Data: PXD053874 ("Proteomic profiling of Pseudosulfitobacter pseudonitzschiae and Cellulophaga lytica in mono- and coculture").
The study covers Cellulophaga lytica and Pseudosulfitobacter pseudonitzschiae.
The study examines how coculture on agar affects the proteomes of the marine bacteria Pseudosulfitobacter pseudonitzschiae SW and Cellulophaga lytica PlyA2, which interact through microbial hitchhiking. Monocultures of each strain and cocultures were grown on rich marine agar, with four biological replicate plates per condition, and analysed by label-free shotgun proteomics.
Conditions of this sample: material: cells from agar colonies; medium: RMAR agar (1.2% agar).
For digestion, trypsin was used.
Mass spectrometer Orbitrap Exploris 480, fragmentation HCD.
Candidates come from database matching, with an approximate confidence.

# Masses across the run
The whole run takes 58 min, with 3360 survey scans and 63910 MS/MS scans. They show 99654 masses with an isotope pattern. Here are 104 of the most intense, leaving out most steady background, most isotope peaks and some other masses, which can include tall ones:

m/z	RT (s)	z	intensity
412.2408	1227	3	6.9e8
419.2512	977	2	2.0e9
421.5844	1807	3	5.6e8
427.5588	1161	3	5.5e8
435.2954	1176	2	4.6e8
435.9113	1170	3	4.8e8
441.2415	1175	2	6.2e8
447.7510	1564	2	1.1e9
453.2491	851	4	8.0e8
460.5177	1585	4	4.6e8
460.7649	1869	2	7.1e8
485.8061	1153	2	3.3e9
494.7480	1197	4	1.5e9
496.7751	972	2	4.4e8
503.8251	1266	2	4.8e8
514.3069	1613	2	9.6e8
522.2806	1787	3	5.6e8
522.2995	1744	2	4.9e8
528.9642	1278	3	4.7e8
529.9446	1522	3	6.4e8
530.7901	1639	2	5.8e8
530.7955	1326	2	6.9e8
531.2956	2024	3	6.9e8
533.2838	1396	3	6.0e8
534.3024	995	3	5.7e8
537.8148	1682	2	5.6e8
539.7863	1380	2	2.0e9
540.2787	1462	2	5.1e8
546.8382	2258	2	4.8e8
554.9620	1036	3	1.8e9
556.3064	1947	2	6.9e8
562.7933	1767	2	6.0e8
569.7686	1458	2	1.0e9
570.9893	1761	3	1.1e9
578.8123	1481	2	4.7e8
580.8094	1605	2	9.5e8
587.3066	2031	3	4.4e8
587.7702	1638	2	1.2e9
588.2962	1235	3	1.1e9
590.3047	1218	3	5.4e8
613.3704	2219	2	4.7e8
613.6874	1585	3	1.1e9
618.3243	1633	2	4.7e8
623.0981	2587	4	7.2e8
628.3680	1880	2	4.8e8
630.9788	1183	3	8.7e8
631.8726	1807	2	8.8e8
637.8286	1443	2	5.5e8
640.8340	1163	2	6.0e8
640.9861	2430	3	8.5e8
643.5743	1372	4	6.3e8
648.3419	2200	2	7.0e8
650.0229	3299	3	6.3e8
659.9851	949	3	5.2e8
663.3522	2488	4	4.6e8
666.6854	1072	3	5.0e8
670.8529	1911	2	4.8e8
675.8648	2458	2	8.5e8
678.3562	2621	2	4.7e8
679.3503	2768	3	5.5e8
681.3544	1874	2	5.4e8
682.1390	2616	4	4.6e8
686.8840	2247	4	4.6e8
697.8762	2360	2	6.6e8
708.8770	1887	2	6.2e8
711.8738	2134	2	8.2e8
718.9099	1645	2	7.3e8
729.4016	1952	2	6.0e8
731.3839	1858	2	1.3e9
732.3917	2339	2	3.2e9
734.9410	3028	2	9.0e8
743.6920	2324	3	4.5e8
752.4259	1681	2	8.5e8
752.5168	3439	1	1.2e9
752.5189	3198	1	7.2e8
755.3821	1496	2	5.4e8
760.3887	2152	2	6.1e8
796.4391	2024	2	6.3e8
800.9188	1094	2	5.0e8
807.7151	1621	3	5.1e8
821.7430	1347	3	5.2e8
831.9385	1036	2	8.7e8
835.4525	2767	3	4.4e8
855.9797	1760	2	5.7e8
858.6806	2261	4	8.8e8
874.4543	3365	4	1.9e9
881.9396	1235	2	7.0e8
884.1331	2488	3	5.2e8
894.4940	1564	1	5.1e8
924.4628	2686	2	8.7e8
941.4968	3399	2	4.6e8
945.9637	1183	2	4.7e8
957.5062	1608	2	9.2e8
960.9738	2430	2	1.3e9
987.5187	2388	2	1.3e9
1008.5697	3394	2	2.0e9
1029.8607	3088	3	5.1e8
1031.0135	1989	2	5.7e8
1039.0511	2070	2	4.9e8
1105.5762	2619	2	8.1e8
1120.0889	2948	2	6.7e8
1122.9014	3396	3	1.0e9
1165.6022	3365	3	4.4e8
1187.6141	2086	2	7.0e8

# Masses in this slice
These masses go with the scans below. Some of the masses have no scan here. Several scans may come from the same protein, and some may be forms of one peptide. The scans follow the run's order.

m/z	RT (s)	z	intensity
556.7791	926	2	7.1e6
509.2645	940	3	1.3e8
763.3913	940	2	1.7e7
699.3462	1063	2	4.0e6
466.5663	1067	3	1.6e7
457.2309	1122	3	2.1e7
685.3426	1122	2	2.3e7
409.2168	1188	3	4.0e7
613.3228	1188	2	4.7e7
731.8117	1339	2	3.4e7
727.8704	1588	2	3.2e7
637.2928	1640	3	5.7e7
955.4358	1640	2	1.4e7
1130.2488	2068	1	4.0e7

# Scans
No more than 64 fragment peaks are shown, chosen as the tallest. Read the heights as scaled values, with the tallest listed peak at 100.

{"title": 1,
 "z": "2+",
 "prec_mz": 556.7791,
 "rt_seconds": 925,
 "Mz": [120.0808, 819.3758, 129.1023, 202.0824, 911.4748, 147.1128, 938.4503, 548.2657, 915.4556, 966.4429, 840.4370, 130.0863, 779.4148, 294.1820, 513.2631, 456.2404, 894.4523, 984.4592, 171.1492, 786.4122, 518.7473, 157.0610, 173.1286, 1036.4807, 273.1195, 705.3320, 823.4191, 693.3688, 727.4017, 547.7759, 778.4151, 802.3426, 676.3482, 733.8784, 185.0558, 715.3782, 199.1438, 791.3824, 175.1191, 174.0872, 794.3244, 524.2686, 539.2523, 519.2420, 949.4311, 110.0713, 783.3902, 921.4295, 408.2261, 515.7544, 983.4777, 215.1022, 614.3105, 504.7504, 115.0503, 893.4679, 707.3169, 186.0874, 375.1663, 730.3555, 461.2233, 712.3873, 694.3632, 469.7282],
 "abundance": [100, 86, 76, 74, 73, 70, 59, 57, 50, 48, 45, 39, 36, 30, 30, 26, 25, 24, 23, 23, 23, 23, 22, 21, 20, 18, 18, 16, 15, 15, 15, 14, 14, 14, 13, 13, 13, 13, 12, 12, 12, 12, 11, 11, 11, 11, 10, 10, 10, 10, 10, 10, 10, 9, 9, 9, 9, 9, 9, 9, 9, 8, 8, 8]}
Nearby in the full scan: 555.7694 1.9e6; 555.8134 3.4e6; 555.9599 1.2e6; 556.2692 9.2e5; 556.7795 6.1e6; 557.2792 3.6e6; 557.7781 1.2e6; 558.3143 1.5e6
Putative peptide: SNAFRENFK
Probability: 99%
Other possibilities: none in contention
Source protein: Phosphoenolpyruvate carboxykinase (ATP) (pckA, F0RDJ9)
Ions assigned: F immonium (120.0808), b7 (819.3758), y1-H2O (129.1023), b2 (202.0824), y7 (911.4748), y1 (147.1128), a8 (938.4503), precursor-NH3^2 (548.2657), b8 (966.4429), y6 (840.4370), y1-NH3 (130.0863), y2 (294.1820), y8^2 (513.2631), y7^2 (456.2404), y7-NH3 (894.4523), b3 (273.1195), b6 (705.3320), y5 (693.3688), precursor-H2O^2 (547.7759), b7-NH3 (802.3426), y5-NH3 (676.3482), b2-NH3 (185.0558), a7 (791.3824), a2 (174.0872), y3 (408.2261), y8-NH3^2 (504.7504), y7-H2O (893.4679), int(NA) (186.0874)

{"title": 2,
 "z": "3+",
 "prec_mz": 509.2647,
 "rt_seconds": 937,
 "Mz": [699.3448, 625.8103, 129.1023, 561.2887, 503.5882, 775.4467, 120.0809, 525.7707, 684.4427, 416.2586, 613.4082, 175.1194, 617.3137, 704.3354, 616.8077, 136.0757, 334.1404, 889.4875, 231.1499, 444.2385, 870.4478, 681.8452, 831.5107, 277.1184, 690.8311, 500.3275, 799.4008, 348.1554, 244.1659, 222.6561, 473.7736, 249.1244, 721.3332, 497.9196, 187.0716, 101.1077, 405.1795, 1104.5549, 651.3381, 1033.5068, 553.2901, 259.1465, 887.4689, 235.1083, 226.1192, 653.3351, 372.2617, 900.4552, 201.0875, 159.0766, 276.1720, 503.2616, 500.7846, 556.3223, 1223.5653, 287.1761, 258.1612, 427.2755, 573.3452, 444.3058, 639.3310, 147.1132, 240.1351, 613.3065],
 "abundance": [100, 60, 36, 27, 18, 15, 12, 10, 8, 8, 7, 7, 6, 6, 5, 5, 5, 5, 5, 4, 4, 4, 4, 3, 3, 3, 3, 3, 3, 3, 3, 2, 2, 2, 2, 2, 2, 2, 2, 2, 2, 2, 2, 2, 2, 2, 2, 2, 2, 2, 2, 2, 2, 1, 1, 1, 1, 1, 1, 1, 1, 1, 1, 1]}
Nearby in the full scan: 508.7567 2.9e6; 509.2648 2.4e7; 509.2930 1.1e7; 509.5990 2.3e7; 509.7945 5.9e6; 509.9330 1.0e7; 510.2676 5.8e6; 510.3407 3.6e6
Putative peptide: KFEAYANEEIRR
Probability: 99%
Other possibilities: none in contention
Source protein: Phosphoenolpyruvate carboxykinase (ATP) (pckA, F0RDJ9)
Ions assigned: y11^2 (699.3448), y10^2 (625.8103), y9^2 (561.2887), precursor-NH3^3 (503.5882), F immonium (120.0809), y8^2 (525.7707), y1 (175.1194), y10-H2O^2 M+1 (617.3137), y10-H2O^2 (616.8077), Y immonium (136.0757), y7^2 (444.2385), y7-NH3 (870.4478), int(FE) (277.1184), y11-NH3^2 (690.8311), y6-NH3 (799.4008), int(FEA) (348.1554), y3^2 (222.6561), int(FE-CO) (249.1244), a1 (101.1077), y8-NH3 (1033.5068), b2-NH3 (259.1465), y7 (887.4689), int(AY) (235.1083), int(EA) (201.0875), b2 (276.1720), precursor-H2O^3 (503.2616), y4-NH3 (556.3223), y4^2 (287.1761), b2-H2O (258.1612), y3-NH3 (427.2755), y4 (573.3452), y3 (444.3058)
Probable co-eluting peptide: ADFAIQKPK, charge 2, m/z 509.29; its peaks: y1 (147.1132), b2 (187.0716), y2 (244.1659), b3 (334.1404), y3 (372.2617), b4 (405.1795), y5 (613.4082), y6 (684.4427), y7 (831.5107)

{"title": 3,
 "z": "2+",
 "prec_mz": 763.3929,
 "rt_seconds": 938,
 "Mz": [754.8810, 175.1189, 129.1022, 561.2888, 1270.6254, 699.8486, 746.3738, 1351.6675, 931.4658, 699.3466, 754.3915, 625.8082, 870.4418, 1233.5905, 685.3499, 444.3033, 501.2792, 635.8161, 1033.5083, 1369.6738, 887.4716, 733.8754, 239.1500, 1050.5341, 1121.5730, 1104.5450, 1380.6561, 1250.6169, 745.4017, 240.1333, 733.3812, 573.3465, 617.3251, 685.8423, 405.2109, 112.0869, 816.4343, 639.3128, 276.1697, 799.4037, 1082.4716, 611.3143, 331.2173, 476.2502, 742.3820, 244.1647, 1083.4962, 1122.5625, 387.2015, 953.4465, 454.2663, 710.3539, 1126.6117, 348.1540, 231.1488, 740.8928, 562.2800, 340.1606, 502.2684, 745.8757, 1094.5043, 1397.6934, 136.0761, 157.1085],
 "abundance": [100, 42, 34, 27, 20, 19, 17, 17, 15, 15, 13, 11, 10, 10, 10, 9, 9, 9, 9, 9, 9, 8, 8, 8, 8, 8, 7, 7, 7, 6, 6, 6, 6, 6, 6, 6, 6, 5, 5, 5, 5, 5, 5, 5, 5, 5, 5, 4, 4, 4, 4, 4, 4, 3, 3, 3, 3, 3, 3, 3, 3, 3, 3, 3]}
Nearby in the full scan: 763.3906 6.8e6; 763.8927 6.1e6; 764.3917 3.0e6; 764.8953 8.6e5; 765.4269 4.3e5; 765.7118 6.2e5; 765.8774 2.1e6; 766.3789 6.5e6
The same neutral mass as scan 2, at another charge and at about the same time. Recurring here: scan 2's b2, y1, y3, y4, y7, y9^2, y10^2 and y11^2.
Putative peptide: KFEAYANEEIRR
Probability: 99%
Other possibilities: none in contention
Source protein: Phosphoenolpyruvate carboxykinase (ATP) (pckA, F0RDJ9)
Ions assigned: precursor-NH3^2 (754.8810), y1 (175.1189), y9^2 (561.2888), y11^2 M+1 (699.8486), b11 (1351.6675), y11^2 (699.3466), precursor-H2O^2 (754.3915), y10^2 (625.8082), y7-NH3 (870.4418), y10-NH3 (1233.5905), y3 (444.3033), y8-NH3 (1033.5083), y7 (887.4716), y8 (1050.5341), y9 (1121.5730), y9-NH3 (1104.5450), y11-NH3 (1380.6561), y10 (1250.6169), y4 (573.3465), b3 (405.2109), R-NH3 immonium (112.0869), y6 (816.4343), b5 (639.3128), b2 (276.1697), y6-NH3 (799.4037), b9 (1082.4716), y2 (331.2173), b4 (476.2502), b3-H2O (387.2015), b8 (953.4465), b6 (710.3539), int(FEA) (348.1540), y11 (1397.6934), Y immonium (136.0761), y1-H2O (157.1085)

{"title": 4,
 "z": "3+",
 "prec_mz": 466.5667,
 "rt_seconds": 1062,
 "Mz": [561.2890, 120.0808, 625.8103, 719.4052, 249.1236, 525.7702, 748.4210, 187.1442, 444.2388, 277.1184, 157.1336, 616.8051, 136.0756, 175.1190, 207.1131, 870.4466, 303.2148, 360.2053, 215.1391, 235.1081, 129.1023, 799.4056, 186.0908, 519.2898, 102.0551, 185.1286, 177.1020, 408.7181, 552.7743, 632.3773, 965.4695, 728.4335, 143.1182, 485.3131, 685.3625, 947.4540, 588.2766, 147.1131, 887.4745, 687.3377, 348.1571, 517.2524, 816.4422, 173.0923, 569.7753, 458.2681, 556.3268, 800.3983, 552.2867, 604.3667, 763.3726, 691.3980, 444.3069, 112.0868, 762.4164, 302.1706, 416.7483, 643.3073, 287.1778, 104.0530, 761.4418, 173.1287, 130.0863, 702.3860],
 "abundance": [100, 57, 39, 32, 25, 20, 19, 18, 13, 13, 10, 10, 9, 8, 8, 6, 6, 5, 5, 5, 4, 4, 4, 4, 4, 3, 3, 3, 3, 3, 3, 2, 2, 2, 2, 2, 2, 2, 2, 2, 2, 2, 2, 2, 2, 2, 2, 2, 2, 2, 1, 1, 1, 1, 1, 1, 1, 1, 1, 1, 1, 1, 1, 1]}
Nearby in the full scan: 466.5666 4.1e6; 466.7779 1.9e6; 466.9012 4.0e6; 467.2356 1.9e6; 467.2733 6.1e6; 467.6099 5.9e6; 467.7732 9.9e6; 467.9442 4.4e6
Compared with scan 3, the neutral mass is about 128.09 Da lighter. The peaks in common include that scan's y1, y3, y6, y7, y9^2 and y10^2. Moved by the same mass: scan 3's b3 to 277.1184 (b2 here), b4 to 348.1571 (b3 here).
Putative peptide: FEAYANEEIRR
Probability: 99%
Other possibilities: none in contention
Source protein: Phosphoenolpyruvate carboxykinase (ATP) (pckA, F0RDJ9)
Ions assigned: y9^2 (561.2890), F immonium (120.0808), y10^2 (625.8103), a2 (249.1236), y8^2 (525.7702), y7^2 (444.2388), b2 (277.1184), y10-H2O^2 (616.8051), Y immonium (136.0756), y1 (175.1190), int(AY-CO) (207.1131), y7-NH3 (870.4466), int(AY) (235.1081), y6-NH3 (799.4056), E immonium (102.0551), y6^2 (408.7181), y9-NH3^2 (552.7743), y5-NH3 (685.3625), y7 (887.4745), b3 (348.1571), y8-NH3^2 (517.2524), y6 (816.4422), y4-NH3 (556.3268), y9-H2O^2 (552.2867), y3 (444.3069), R-NH3 immonium (112.0868), y4^2 (287.1778), y5 (702.3860)

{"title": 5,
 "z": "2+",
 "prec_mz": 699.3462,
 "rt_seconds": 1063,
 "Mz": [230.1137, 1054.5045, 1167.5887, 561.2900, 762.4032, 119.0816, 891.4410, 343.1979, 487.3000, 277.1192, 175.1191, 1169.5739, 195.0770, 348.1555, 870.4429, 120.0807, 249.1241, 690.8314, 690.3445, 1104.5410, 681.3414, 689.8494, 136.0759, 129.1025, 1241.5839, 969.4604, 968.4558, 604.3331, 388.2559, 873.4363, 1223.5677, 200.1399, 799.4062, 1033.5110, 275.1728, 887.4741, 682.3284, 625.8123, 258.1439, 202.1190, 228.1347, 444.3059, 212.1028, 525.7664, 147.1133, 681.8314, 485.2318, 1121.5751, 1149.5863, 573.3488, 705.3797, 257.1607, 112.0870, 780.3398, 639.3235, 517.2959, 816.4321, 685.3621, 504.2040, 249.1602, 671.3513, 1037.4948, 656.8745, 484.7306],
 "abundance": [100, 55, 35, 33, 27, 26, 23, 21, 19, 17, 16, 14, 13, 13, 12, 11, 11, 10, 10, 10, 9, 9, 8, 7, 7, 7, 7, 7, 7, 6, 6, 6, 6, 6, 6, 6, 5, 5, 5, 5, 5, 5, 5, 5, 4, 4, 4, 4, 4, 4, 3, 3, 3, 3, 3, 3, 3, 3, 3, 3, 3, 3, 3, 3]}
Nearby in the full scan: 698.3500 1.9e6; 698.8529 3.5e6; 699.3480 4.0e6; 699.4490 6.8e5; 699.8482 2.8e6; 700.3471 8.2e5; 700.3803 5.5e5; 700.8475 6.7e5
The same neutral mass as scan 4, at another charge and at about the same time. Shared peaks include that scan's b3, y1, y3, y6, y7, y8^2, y9^2 and y10^2.
Putative peptide: FEAYANEEIRR
Probability: 99%
Other possibilities: none in contention
Source protein: Phosphoenolpyruvate carboxykinase (ATP) (pckA, F0RDJ9)
Ions assigned: y9^2 (561.2900), b2 (277.1192), y1 (175.1191), b3 (348.1555), y7-NH3 (870.4429), F immonium (120.0807), a2 (249.1241), precursor-NH3^2 (690.8314), precursor-H2O^2 (690.3445), y9-NH3 (1104.5410), Y immonium (136.0759), b10 (1223.5677), y6-NH3 (799.4062), y8-NH3 (1033.5110), y7 (887.4741), y10^2 (625.8123), y3 (444.3059), y8^2 (525.7664), y9 (1121.5751), y4 (573.3488), R-NH3 immonium (112.0870), y6 (816.4321), y5-NH3 (685.3621)

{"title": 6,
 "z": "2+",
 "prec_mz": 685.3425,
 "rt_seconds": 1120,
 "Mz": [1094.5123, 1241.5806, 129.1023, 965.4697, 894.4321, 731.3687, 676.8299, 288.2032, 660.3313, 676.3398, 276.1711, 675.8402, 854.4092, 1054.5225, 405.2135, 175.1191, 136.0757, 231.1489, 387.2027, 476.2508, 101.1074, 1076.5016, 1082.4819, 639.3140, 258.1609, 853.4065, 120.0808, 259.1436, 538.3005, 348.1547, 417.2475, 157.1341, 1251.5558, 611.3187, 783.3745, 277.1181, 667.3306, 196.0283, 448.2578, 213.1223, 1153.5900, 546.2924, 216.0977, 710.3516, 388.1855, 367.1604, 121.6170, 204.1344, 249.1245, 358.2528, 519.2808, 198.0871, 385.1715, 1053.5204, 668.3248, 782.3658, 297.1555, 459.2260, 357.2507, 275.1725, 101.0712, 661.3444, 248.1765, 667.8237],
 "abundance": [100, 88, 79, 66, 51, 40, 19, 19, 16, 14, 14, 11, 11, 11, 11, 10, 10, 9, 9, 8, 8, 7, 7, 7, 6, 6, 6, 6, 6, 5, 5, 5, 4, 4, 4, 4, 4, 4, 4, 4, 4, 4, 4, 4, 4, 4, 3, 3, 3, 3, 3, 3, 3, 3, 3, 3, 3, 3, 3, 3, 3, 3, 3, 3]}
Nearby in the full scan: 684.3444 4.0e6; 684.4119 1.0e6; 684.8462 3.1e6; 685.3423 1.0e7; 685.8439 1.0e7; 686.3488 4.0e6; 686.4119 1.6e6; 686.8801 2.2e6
Against scan 3, the neutral mass is about 156.10 Da lighter. Shared peaks include scan 3's b2, b3, b4, b5, b6, b9 and y1. Moved by the same mass: that scan's y3 to 288.2032 (y2 here), y4 to 417.2475 (y3 here), y6 to 660.3313 (y5 here), y7 to 731.3687 (y6 here), y8 to 894.4321 (y7 here).
Putative peptide: KFEAYANEEIR
Probability: 99%
Other possibilities: none in contention
Source protein: Phosphoenolpyruvate carboxykinase (ATP) (pckA, F0RDJ9)
Ions assigned: y9 (1094.5123), y10 (1241.5806), y8 (965.4697), y7 (894.4321), y6 (731.3687), precursor-NH3^2 (676.8299), y2 (288.2032), y5 (660.3313), precursor-H2O^2 (676.3398), b2 (276.1711), b3 (405.2135), y1 (175.1191), Y immonium (136.0757), b3-H2O (387.2027), b4 (476.2508), a1 (101.1074), y9-H2O (1076.5016), b9 (1082.4819), b5 (639.3140), b2-H2O (258.1609), F immonium (120.0808), b2-NH3 (259.1436), int(FEA) (348.1547), y3 (417.2475), a5 (611.3187), int(FE) (277.1181), a4 (448.2578), y4 (546.2924), b6 (710.3516), b3-NH3 (388.1855), int(FE-CO) (249.1245), b4-NH3 (459.2260), a2 (248.1765)
Probable co-eluting peptide: QSVSLAENTYAGK, charge 2, m/z 684.34; its peaks: y2 (204.1344), b2 (216.0977), y3 (275.1725), y7 (782.3658), y8 (853.4065), y10 (1053.5204)

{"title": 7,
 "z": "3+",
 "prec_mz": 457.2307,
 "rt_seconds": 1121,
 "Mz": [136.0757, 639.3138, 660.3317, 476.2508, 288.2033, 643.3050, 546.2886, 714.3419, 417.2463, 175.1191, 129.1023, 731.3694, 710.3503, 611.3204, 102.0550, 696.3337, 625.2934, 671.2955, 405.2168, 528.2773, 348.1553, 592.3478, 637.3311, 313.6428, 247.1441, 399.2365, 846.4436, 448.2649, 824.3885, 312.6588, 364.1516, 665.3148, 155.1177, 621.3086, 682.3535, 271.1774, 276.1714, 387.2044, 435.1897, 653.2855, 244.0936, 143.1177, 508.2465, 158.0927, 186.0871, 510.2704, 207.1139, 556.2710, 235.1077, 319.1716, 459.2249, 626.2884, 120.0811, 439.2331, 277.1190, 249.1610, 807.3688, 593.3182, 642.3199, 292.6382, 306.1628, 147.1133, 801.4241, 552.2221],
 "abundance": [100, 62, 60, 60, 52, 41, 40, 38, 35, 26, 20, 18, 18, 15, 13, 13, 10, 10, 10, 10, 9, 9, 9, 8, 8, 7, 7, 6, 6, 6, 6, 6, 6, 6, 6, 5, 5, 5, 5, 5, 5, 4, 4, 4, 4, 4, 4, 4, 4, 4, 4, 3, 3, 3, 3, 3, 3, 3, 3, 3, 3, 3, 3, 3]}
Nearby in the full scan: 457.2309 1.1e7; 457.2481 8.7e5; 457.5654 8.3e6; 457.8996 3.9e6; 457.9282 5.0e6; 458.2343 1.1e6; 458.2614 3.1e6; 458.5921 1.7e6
The same neutral mass as scan 6, at another charge and at about the same time. The peaks in common include that scan's b5, b6, y1, y2, y3, y4, y5 and y6.
Putative peptide: KFEAYANEEIR
Probability: 99%
Other possibilities: none in contention
Source protein: Phosphoenolpyruvate carboxykinase (ATP) (pckA, F0RDJ9)
Ions assigned: Y immonium (136.0757), b5 (639.3138), y5 (660.3317), b4 (476.2508), y2 (288.2033), y5-NH3 (643.3050), y4 (546.2886), y6-NH3 (714.3419), y3 (417.2463), y1 (175.1191), y6 (731.3694), b6 (710.3503), a5 (611.3204), E immonium (102.0550), b3 (405.2168), y4-H2O (528.2773), int(FEA) (348.1553), y3-H2O (399.2365), b7 (824.3885), int(EAY) (364.1516), b5-H2O (621.3086), a6 (682.3535), y2-NH3 (271.1774), b2 (276.1714), b3-H2O (387.2044), int(EAYA) (435.1897), int(NE) (244.0936), y1-NH3 (158.0927), int(AN) (186.0871), int(AY-CO) (207.1139), int(AY) (235.1077), b4-NH3 (459.2249), F immonium (120.0811), int(FE) (277.1190), b7-NH3 (807.3688), y5-H2O (642.3199)

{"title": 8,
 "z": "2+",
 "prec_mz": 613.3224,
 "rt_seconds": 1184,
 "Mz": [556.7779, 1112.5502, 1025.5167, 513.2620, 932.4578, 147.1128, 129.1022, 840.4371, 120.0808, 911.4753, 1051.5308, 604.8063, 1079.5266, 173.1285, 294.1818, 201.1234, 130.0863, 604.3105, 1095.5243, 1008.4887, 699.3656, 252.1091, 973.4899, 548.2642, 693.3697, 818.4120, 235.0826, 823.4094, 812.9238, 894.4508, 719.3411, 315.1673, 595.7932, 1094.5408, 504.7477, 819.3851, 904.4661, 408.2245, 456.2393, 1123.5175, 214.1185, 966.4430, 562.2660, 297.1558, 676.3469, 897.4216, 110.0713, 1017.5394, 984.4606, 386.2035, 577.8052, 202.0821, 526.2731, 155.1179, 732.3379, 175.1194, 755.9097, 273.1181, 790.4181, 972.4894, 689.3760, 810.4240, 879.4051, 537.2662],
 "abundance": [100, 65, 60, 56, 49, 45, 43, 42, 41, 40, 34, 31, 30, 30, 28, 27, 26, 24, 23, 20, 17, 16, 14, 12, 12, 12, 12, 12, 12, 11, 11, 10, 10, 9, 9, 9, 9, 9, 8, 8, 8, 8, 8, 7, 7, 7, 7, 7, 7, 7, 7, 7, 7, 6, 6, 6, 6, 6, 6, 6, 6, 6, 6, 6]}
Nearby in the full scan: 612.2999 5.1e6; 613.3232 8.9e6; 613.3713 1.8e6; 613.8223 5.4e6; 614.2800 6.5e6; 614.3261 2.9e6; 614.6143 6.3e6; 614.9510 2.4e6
Compared with scan 1, this peptide measures about 113.09 Da heavier. Shared peaks include scan 1's y1, y2, y3, y5, y6, y7, y7^2 and y8^2. Moved by the same mass: scan 1's b2 to 315.1673 (b3 here), b3 to 386.2035 (b4 here), b6 to 818.4120 (b7 here), b7 to 932.4578 (b8 here), b8 to 1079.5266 (b9 here).
Putative peptide: LSNAFRENFK
Probability: 99%
Other possibilities: none in contention
Source protein: Phosphoenolpyruvate carboxykinase (ATP) (pckA, F0RDJ9)
Ions assigned: y9^2 (556.7779), y9 (1112.5502), y8 (1025.5167), y8^2 (513.2620), b8 (932.4578), y1 (147.1128), y1-H2O (129.1022), y6 (840.4371), F immonium (120.0808), y7 (911.4753), a9 (1051.5308), precursor-NH3^2 (604.8063), b9 (1079.5266), a2 (173.1285), y2 (294.1818), b2 (201.1234), y1-NH3 (130.0863), precursor-H2O^2 (604.3105), y9-NH3 (1095.5243), y8-NH3 (1008.4887), y9-NH3^2 (548.2642), y5 (693.3697), b7 (818.4120), y6-NH3 (823.4094), y7-NH3 (894.4508), b3 (315.1673), y9-H2O (1094.5408), y8-NH3^2 (504.7477), a8 (904.4661), y3 (408.2245), y7^2 (456.2393), b3-H2O (297.1558), y5-NH3 (676.3469), b4 (386.2035), int(SN) (202.0821), int(SNA) (273.1181), a7 (790.4181), b6 (689.3760), y4 (537.2662)

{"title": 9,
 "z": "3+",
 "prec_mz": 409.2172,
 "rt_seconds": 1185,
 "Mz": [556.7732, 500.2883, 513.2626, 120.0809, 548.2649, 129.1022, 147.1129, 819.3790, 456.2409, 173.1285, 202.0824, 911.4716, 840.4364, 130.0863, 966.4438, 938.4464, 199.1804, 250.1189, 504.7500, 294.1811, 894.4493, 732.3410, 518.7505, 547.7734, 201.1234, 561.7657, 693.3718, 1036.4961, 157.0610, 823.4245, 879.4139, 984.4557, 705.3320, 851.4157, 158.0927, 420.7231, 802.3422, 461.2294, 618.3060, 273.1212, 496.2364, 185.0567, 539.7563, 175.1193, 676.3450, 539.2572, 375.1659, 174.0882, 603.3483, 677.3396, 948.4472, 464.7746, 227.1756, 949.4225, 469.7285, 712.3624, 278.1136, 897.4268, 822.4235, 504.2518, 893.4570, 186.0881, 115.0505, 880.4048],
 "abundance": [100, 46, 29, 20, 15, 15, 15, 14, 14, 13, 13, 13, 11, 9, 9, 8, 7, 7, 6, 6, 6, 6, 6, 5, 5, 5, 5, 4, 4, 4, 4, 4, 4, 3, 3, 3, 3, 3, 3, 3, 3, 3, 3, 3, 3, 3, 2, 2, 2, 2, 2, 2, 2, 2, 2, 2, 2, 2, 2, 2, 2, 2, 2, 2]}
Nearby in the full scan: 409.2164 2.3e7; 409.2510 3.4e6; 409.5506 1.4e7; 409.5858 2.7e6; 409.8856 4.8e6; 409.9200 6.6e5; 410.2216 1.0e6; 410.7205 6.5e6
Same neutral mass as scan 8, at another charge and at about the same time. Recurring here: scan 8's y1, y2, y5, y6, y7, y7^2, y8^2 and y9^2.
Putative peptide: LSNAFRENFK
Probability: 99%
Other possibilities: none in contention
Source protein: Phosphoenolpyruvate carboxykinase (ATP) (pckA, F0RDJ9)
Ions assigned: y9^2 (556.7732), y8^2 (513.2626), F immonium (120.0809), y9-NH3^2 (548.2649), y1-H2O (129.1022), y1 (147.1129), y7^2 (456.2409), a2 (173.1285), int(SN) (202.0824), y7 (911.4716), y6 (840.4364), y1-NH3 (130.0863), y8-NH3^2 (504.7500), y2 (294.1811), y7-NH3 (894.4493), y9-H2O^2 (547.7734), b2 (201.1234), y5 (693.3718), int(NA-CO) (158.0927), y6^2 (420.7231), int(SNA) (273.1212), y5-NH3 (676.3450), int(SN-CO) (174.0882), y6-H2O (822.4235), y8-H2O^2 (504.2518), y7-H2O (893.4570), int(NA) (186.0881)

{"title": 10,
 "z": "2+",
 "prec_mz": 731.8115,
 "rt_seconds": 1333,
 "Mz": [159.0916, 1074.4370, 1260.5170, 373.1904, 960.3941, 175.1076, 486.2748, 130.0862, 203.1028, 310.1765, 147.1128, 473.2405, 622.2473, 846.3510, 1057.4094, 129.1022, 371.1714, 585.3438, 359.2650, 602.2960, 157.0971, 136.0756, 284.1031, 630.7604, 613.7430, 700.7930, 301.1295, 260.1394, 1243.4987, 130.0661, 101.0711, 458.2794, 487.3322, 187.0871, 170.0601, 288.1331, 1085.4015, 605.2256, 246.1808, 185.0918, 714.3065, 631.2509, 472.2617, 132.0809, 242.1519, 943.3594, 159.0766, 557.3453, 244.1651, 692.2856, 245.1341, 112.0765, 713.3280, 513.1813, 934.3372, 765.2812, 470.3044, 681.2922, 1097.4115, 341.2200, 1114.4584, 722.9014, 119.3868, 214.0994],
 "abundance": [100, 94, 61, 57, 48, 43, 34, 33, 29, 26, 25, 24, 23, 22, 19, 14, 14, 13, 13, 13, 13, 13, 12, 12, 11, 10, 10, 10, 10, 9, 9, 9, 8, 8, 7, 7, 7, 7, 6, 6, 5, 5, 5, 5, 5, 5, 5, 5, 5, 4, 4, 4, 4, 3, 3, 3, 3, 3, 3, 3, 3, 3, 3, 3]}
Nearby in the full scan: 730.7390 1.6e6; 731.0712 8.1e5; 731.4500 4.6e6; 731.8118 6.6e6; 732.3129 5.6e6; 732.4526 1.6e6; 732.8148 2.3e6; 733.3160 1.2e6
Putative peptide: TTWNNDEEYYK
Probability: 99%
Other possibilities: none in contention
Source protein: Phosphoenolpyruvate carboxykinase (ATP) (pckA, F0RDJ9)
Ions assigned: W immonium (159.0916), y8 (1074.4370), y9 (1260.5170), y7 (960.3941), a2 (175.1076), y1-NH3 (130.0862), b2 (203.1028), y2 (310.1765), y1 (147.1128), y3 (473.2405), y9-NH3^2 (622.2473), y6 (846.3510), y8-NH3 (1057.4094), y1-H2O (129.1022), b3-H2O (371.1714), Y immonium (136.0756), y9^2 (630.7604), int(WN) (301.1295), int(TW-CO) (260.1394), y9-NH3 (1243.4987), int(TW) (288.1331), b2-H2O (185.0918), y7-NH3 (943.3594), y10^2 (681.2922)

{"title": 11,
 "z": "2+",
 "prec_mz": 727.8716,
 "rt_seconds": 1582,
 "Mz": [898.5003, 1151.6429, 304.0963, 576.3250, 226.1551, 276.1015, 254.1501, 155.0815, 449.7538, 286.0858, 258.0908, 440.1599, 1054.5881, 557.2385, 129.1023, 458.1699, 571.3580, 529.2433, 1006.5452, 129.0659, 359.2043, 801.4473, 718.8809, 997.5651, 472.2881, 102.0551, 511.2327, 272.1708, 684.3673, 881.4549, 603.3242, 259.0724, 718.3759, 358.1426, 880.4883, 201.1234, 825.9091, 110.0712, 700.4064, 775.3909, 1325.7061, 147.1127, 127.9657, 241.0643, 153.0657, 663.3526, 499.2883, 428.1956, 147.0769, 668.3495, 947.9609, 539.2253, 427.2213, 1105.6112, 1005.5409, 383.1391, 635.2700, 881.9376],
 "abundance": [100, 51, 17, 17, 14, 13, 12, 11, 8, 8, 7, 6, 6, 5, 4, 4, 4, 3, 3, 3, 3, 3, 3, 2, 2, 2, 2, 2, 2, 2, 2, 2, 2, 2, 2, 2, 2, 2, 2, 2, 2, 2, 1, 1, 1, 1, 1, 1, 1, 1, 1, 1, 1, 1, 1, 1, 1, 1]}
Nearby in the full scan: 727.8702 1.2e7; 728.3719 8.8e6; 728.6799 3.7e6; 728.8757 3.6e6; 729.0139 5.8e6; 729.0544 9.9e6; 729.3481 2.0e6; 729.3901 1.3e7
Putative peptide: EC[+71.0371]PGVPTEVLSPR
Probability: 90%
Other possibilities: none in contention
Source protein: Phosphoenolpyruvate carboxykinase (ATP) (pckA, F0RDJ9)
Ions assigned: y8 (898.5003), y11 (1151.6429), b2 (304.0963), y11^2 (576.3250), a2 (276.1015), int(PGV) (254.1501), int(PG) (155.0815), y8^2 (449.7538), b2-H2O (286.0858), b4-H2O (440.1599), y10 (1054.5881), b5 (557.2385), b4 (458.1699), y5 (571.3580), a5 (529.2433), y3 (359.2043), y7 (801.4473), y9 (997.5651), y4 (472.2881), a1 (102.0551), y2 (272.1708), y8-H2O (880.4883), int(LS) (201.1234), y6 (700.4064), y12^2 (663.3526), y9^2 (499.2883), int(C[+71.0371]PGV) (428.1956), b5-H2O (539.2253), int(VPTE) (427.2213), b3-H2O (383.1391)

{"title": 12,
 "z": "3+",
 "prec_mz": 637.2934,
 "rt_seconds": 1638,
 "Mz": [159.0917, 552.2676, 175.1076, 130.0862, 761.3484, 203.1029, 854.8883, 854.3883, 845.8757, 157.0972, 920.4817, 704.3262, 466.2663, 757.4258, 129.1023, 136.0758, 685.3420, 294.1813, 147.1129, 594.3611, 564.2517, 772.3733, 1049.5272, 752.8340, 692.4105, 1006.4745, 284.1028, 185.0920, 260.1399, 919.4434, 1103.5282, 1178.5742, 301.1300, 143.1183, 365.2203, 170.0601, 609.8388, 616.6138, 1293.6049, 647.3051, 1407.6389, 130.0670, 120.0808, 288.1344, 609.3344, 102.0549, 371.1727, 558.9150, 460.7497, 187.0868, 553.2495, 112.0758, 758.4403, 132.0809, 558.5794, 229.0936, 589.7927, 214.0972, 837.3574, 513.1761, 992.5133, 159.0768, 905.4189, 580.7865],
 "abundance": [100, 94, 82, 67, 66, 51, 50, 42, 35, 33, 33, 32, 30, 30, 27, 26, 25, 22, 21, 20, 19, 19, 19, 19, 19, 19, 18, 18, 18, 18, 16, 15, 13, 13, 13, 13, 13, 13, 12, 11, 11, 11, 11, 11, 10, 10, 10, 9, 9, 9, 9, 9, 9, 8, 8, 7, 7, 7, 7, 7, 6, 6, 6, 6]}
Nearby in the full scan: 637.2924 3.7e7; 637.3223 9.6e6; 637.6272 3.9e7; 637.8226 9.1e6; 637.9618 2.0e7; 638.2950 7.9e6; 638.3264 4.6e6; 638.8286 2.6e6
Relative to scan 10, this peptide measures about 447.25 Da heavier. Shared peaks include scan 10's b2 and y1. Shifted by that mass, divided by the ion's charge: that scan's y2 to 757.4258 (y6 here), y3 to 920.4817 (y7 here), y6 to 1293.6049 (y10 here), y7 to 1407.6389 (y11 here), y9^2 to 854.3883 (y13^2 here).
Putative peptide: TTWNNDEEYYKTAFK
Probability: 99%
Other possibilities: none in contention
Source protein: Phosphoenolpyruvate carboxykinase (ATP) (pckA, F0RDJ9)
Ions assigned: W immonium (159.0917), a2 (175.1076), y1-NH3 (130.0862), y12^2 (761.3484), b2 (203.1029), y13^2 M+1 (854.8883), y13^2 (854.3883), y13-NH3^2 (845.8757), y7 (920.4817), y11^2 (704.3262), y4 (466.2663), y6 (757.4258), y1-H2O (129.1023), Y immonium (136.0758), y2 (294.1813), y1 (147.1129), y5 (594.3611), y8 (1049.5272), y12-NH3^2 (752.8340), b2-H2O (185.0920), int(TW-CO) (260.1399), y9 (1178.5742), int(WN) (301.1300), y3 (365.2203), y10 (1293.6049), y10^2 (647.3051), y11 (1407.6389), F immonium (120.0808), int(TW) (288.1344), E immonium (102.0549), b3-H2O (371.1727), y7^2 (460.7497), int(NN) (229.0936), y9^2 (589.7927), y9-H2O^2 (580.7865)

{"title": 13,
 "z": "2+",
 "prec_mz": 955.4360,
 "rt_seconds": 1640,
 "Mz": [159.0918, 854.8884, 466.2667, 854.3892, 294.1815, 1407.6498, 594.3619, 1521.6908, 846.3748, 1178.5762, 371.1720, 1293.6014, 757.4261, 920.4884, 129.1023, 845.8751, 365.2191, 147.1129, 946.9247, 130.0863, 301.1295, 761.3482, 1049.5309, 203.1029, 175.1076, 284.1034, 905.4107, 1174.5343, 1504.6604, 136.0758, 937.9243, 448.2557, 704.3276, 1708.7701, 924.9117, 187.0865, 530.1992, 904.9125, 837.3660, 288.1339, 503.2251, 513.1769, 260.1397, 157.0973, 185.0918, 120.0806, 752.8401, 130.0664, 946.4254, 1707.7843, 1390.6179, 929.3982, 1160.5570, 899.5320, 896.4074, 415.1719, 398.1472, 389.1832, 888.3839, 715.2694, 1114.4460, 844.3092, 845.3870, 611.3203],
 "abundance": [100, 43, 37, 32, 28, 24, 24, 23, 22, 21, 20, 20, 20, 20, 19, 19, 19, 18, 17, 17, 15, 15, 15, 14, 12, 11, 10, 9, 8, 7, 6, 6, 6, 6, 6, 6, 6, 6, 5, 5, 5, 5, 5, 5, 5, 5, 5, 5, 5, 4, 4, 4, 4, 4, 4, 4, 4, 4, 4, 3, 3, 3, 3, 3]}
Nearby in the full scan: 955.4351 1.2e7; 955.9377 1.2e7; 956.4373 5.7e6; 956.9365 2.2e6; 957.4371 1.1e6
The same neutral mass as scan 12, at another charge and at about the same time. Shared peaks include that scan's y7, y8, y9, y10, y11, y11^2, y12^2 and y13^2.
Putative peptide: TTWNNDEEYYKTAFK
Probability: 99%
Other possibilities: none in contention
Source protein: Phosphoenolpyruvate carboxykinase (ATP) (pckA, F0RDJ9)
Ions assigned: W immonium (159.0918), y13^2 M+1 (854.8884), y4 (466.2667), y13^2 (854.3892), y2 (294.1815), y11 (1407.6498), y5 (594.3619), y12 (1521.6908), y13-NH3^2 M+1 (846.3748), y9 (1178.5762), b3-H2O (371.1720), y10 (1293.6014), y6 (757.4261), y7 (920.4884), y1-H2O (129.1023), y13-NH3^2 (845.8751), y3 (365.2191), y1 (147.1129), precursor-NH3^2 (946.9247), y1-NH3 (130.0863), int(WN) (301.1295), y12^2 (761.3482), y8 (1049.5309), b2 (203.1029), a2 (175.1076), y14^2 M+1 (905.4107), y12-NH3 (1504.6604), Y immonium (136.0758), y4-H2O (448.2557), y11^2 (704.3276), int(WNND) (530.1992), y14^2 (904.9125), int(TW) (288.1339), b4 (503.2251), int(TW-CO) (260.1397), b2-H2O (185.0918), F immonium (120.0806), y12-NH3^2 (752.8401), precursor-H2O^2 (946.4254), y11-NH3 (1390.6179), y9-H2O (1160.5570), int(WNN) (415.1719), b3 (389.1832), b6-NH3 (715.2694), b7-NH3 (844.3092), y13-H2O^2 (845.3870)

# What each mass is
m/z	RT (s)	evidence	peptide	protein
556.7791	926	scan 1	SNAFRENFK	pckA
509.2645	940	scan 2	KFEAYANEEIRR	pckA
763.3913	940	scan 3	KFEAYANEEIRR	pckA
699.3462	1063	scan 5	FEAYANEEIRR	pckA
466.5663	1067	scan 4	FEAYANEEIRR	pckA
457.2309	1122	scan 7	KFEAYANEEIR	pckA
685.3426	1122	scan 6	KFEAYANEEIR	pckA
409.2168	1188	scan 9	LSNAFRENFK	pckA
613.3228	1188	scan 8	LSNAFRENFK	pckA
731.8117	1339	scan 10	TTWNNDEEYYK	pckA
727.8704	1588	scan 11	EC[+71.0371]PGVPTEVLSPR	pckA
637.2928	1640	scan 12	TTWNNDEEYYKTAFK	pckA
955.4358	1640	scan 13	TTWNNDEEYYKTAFK	pckA
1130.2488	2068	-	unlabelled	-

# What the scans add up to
- Scans 1, 2, 3, 4, 5, 6, 7, 8, 9, 10, 11, 12 and 13: 8 peptides of Phosphoenolpyruvate carboxykinase (ATP) (pckA, F0RDJ9). These scans cover residues 481-530 of its 538 residues.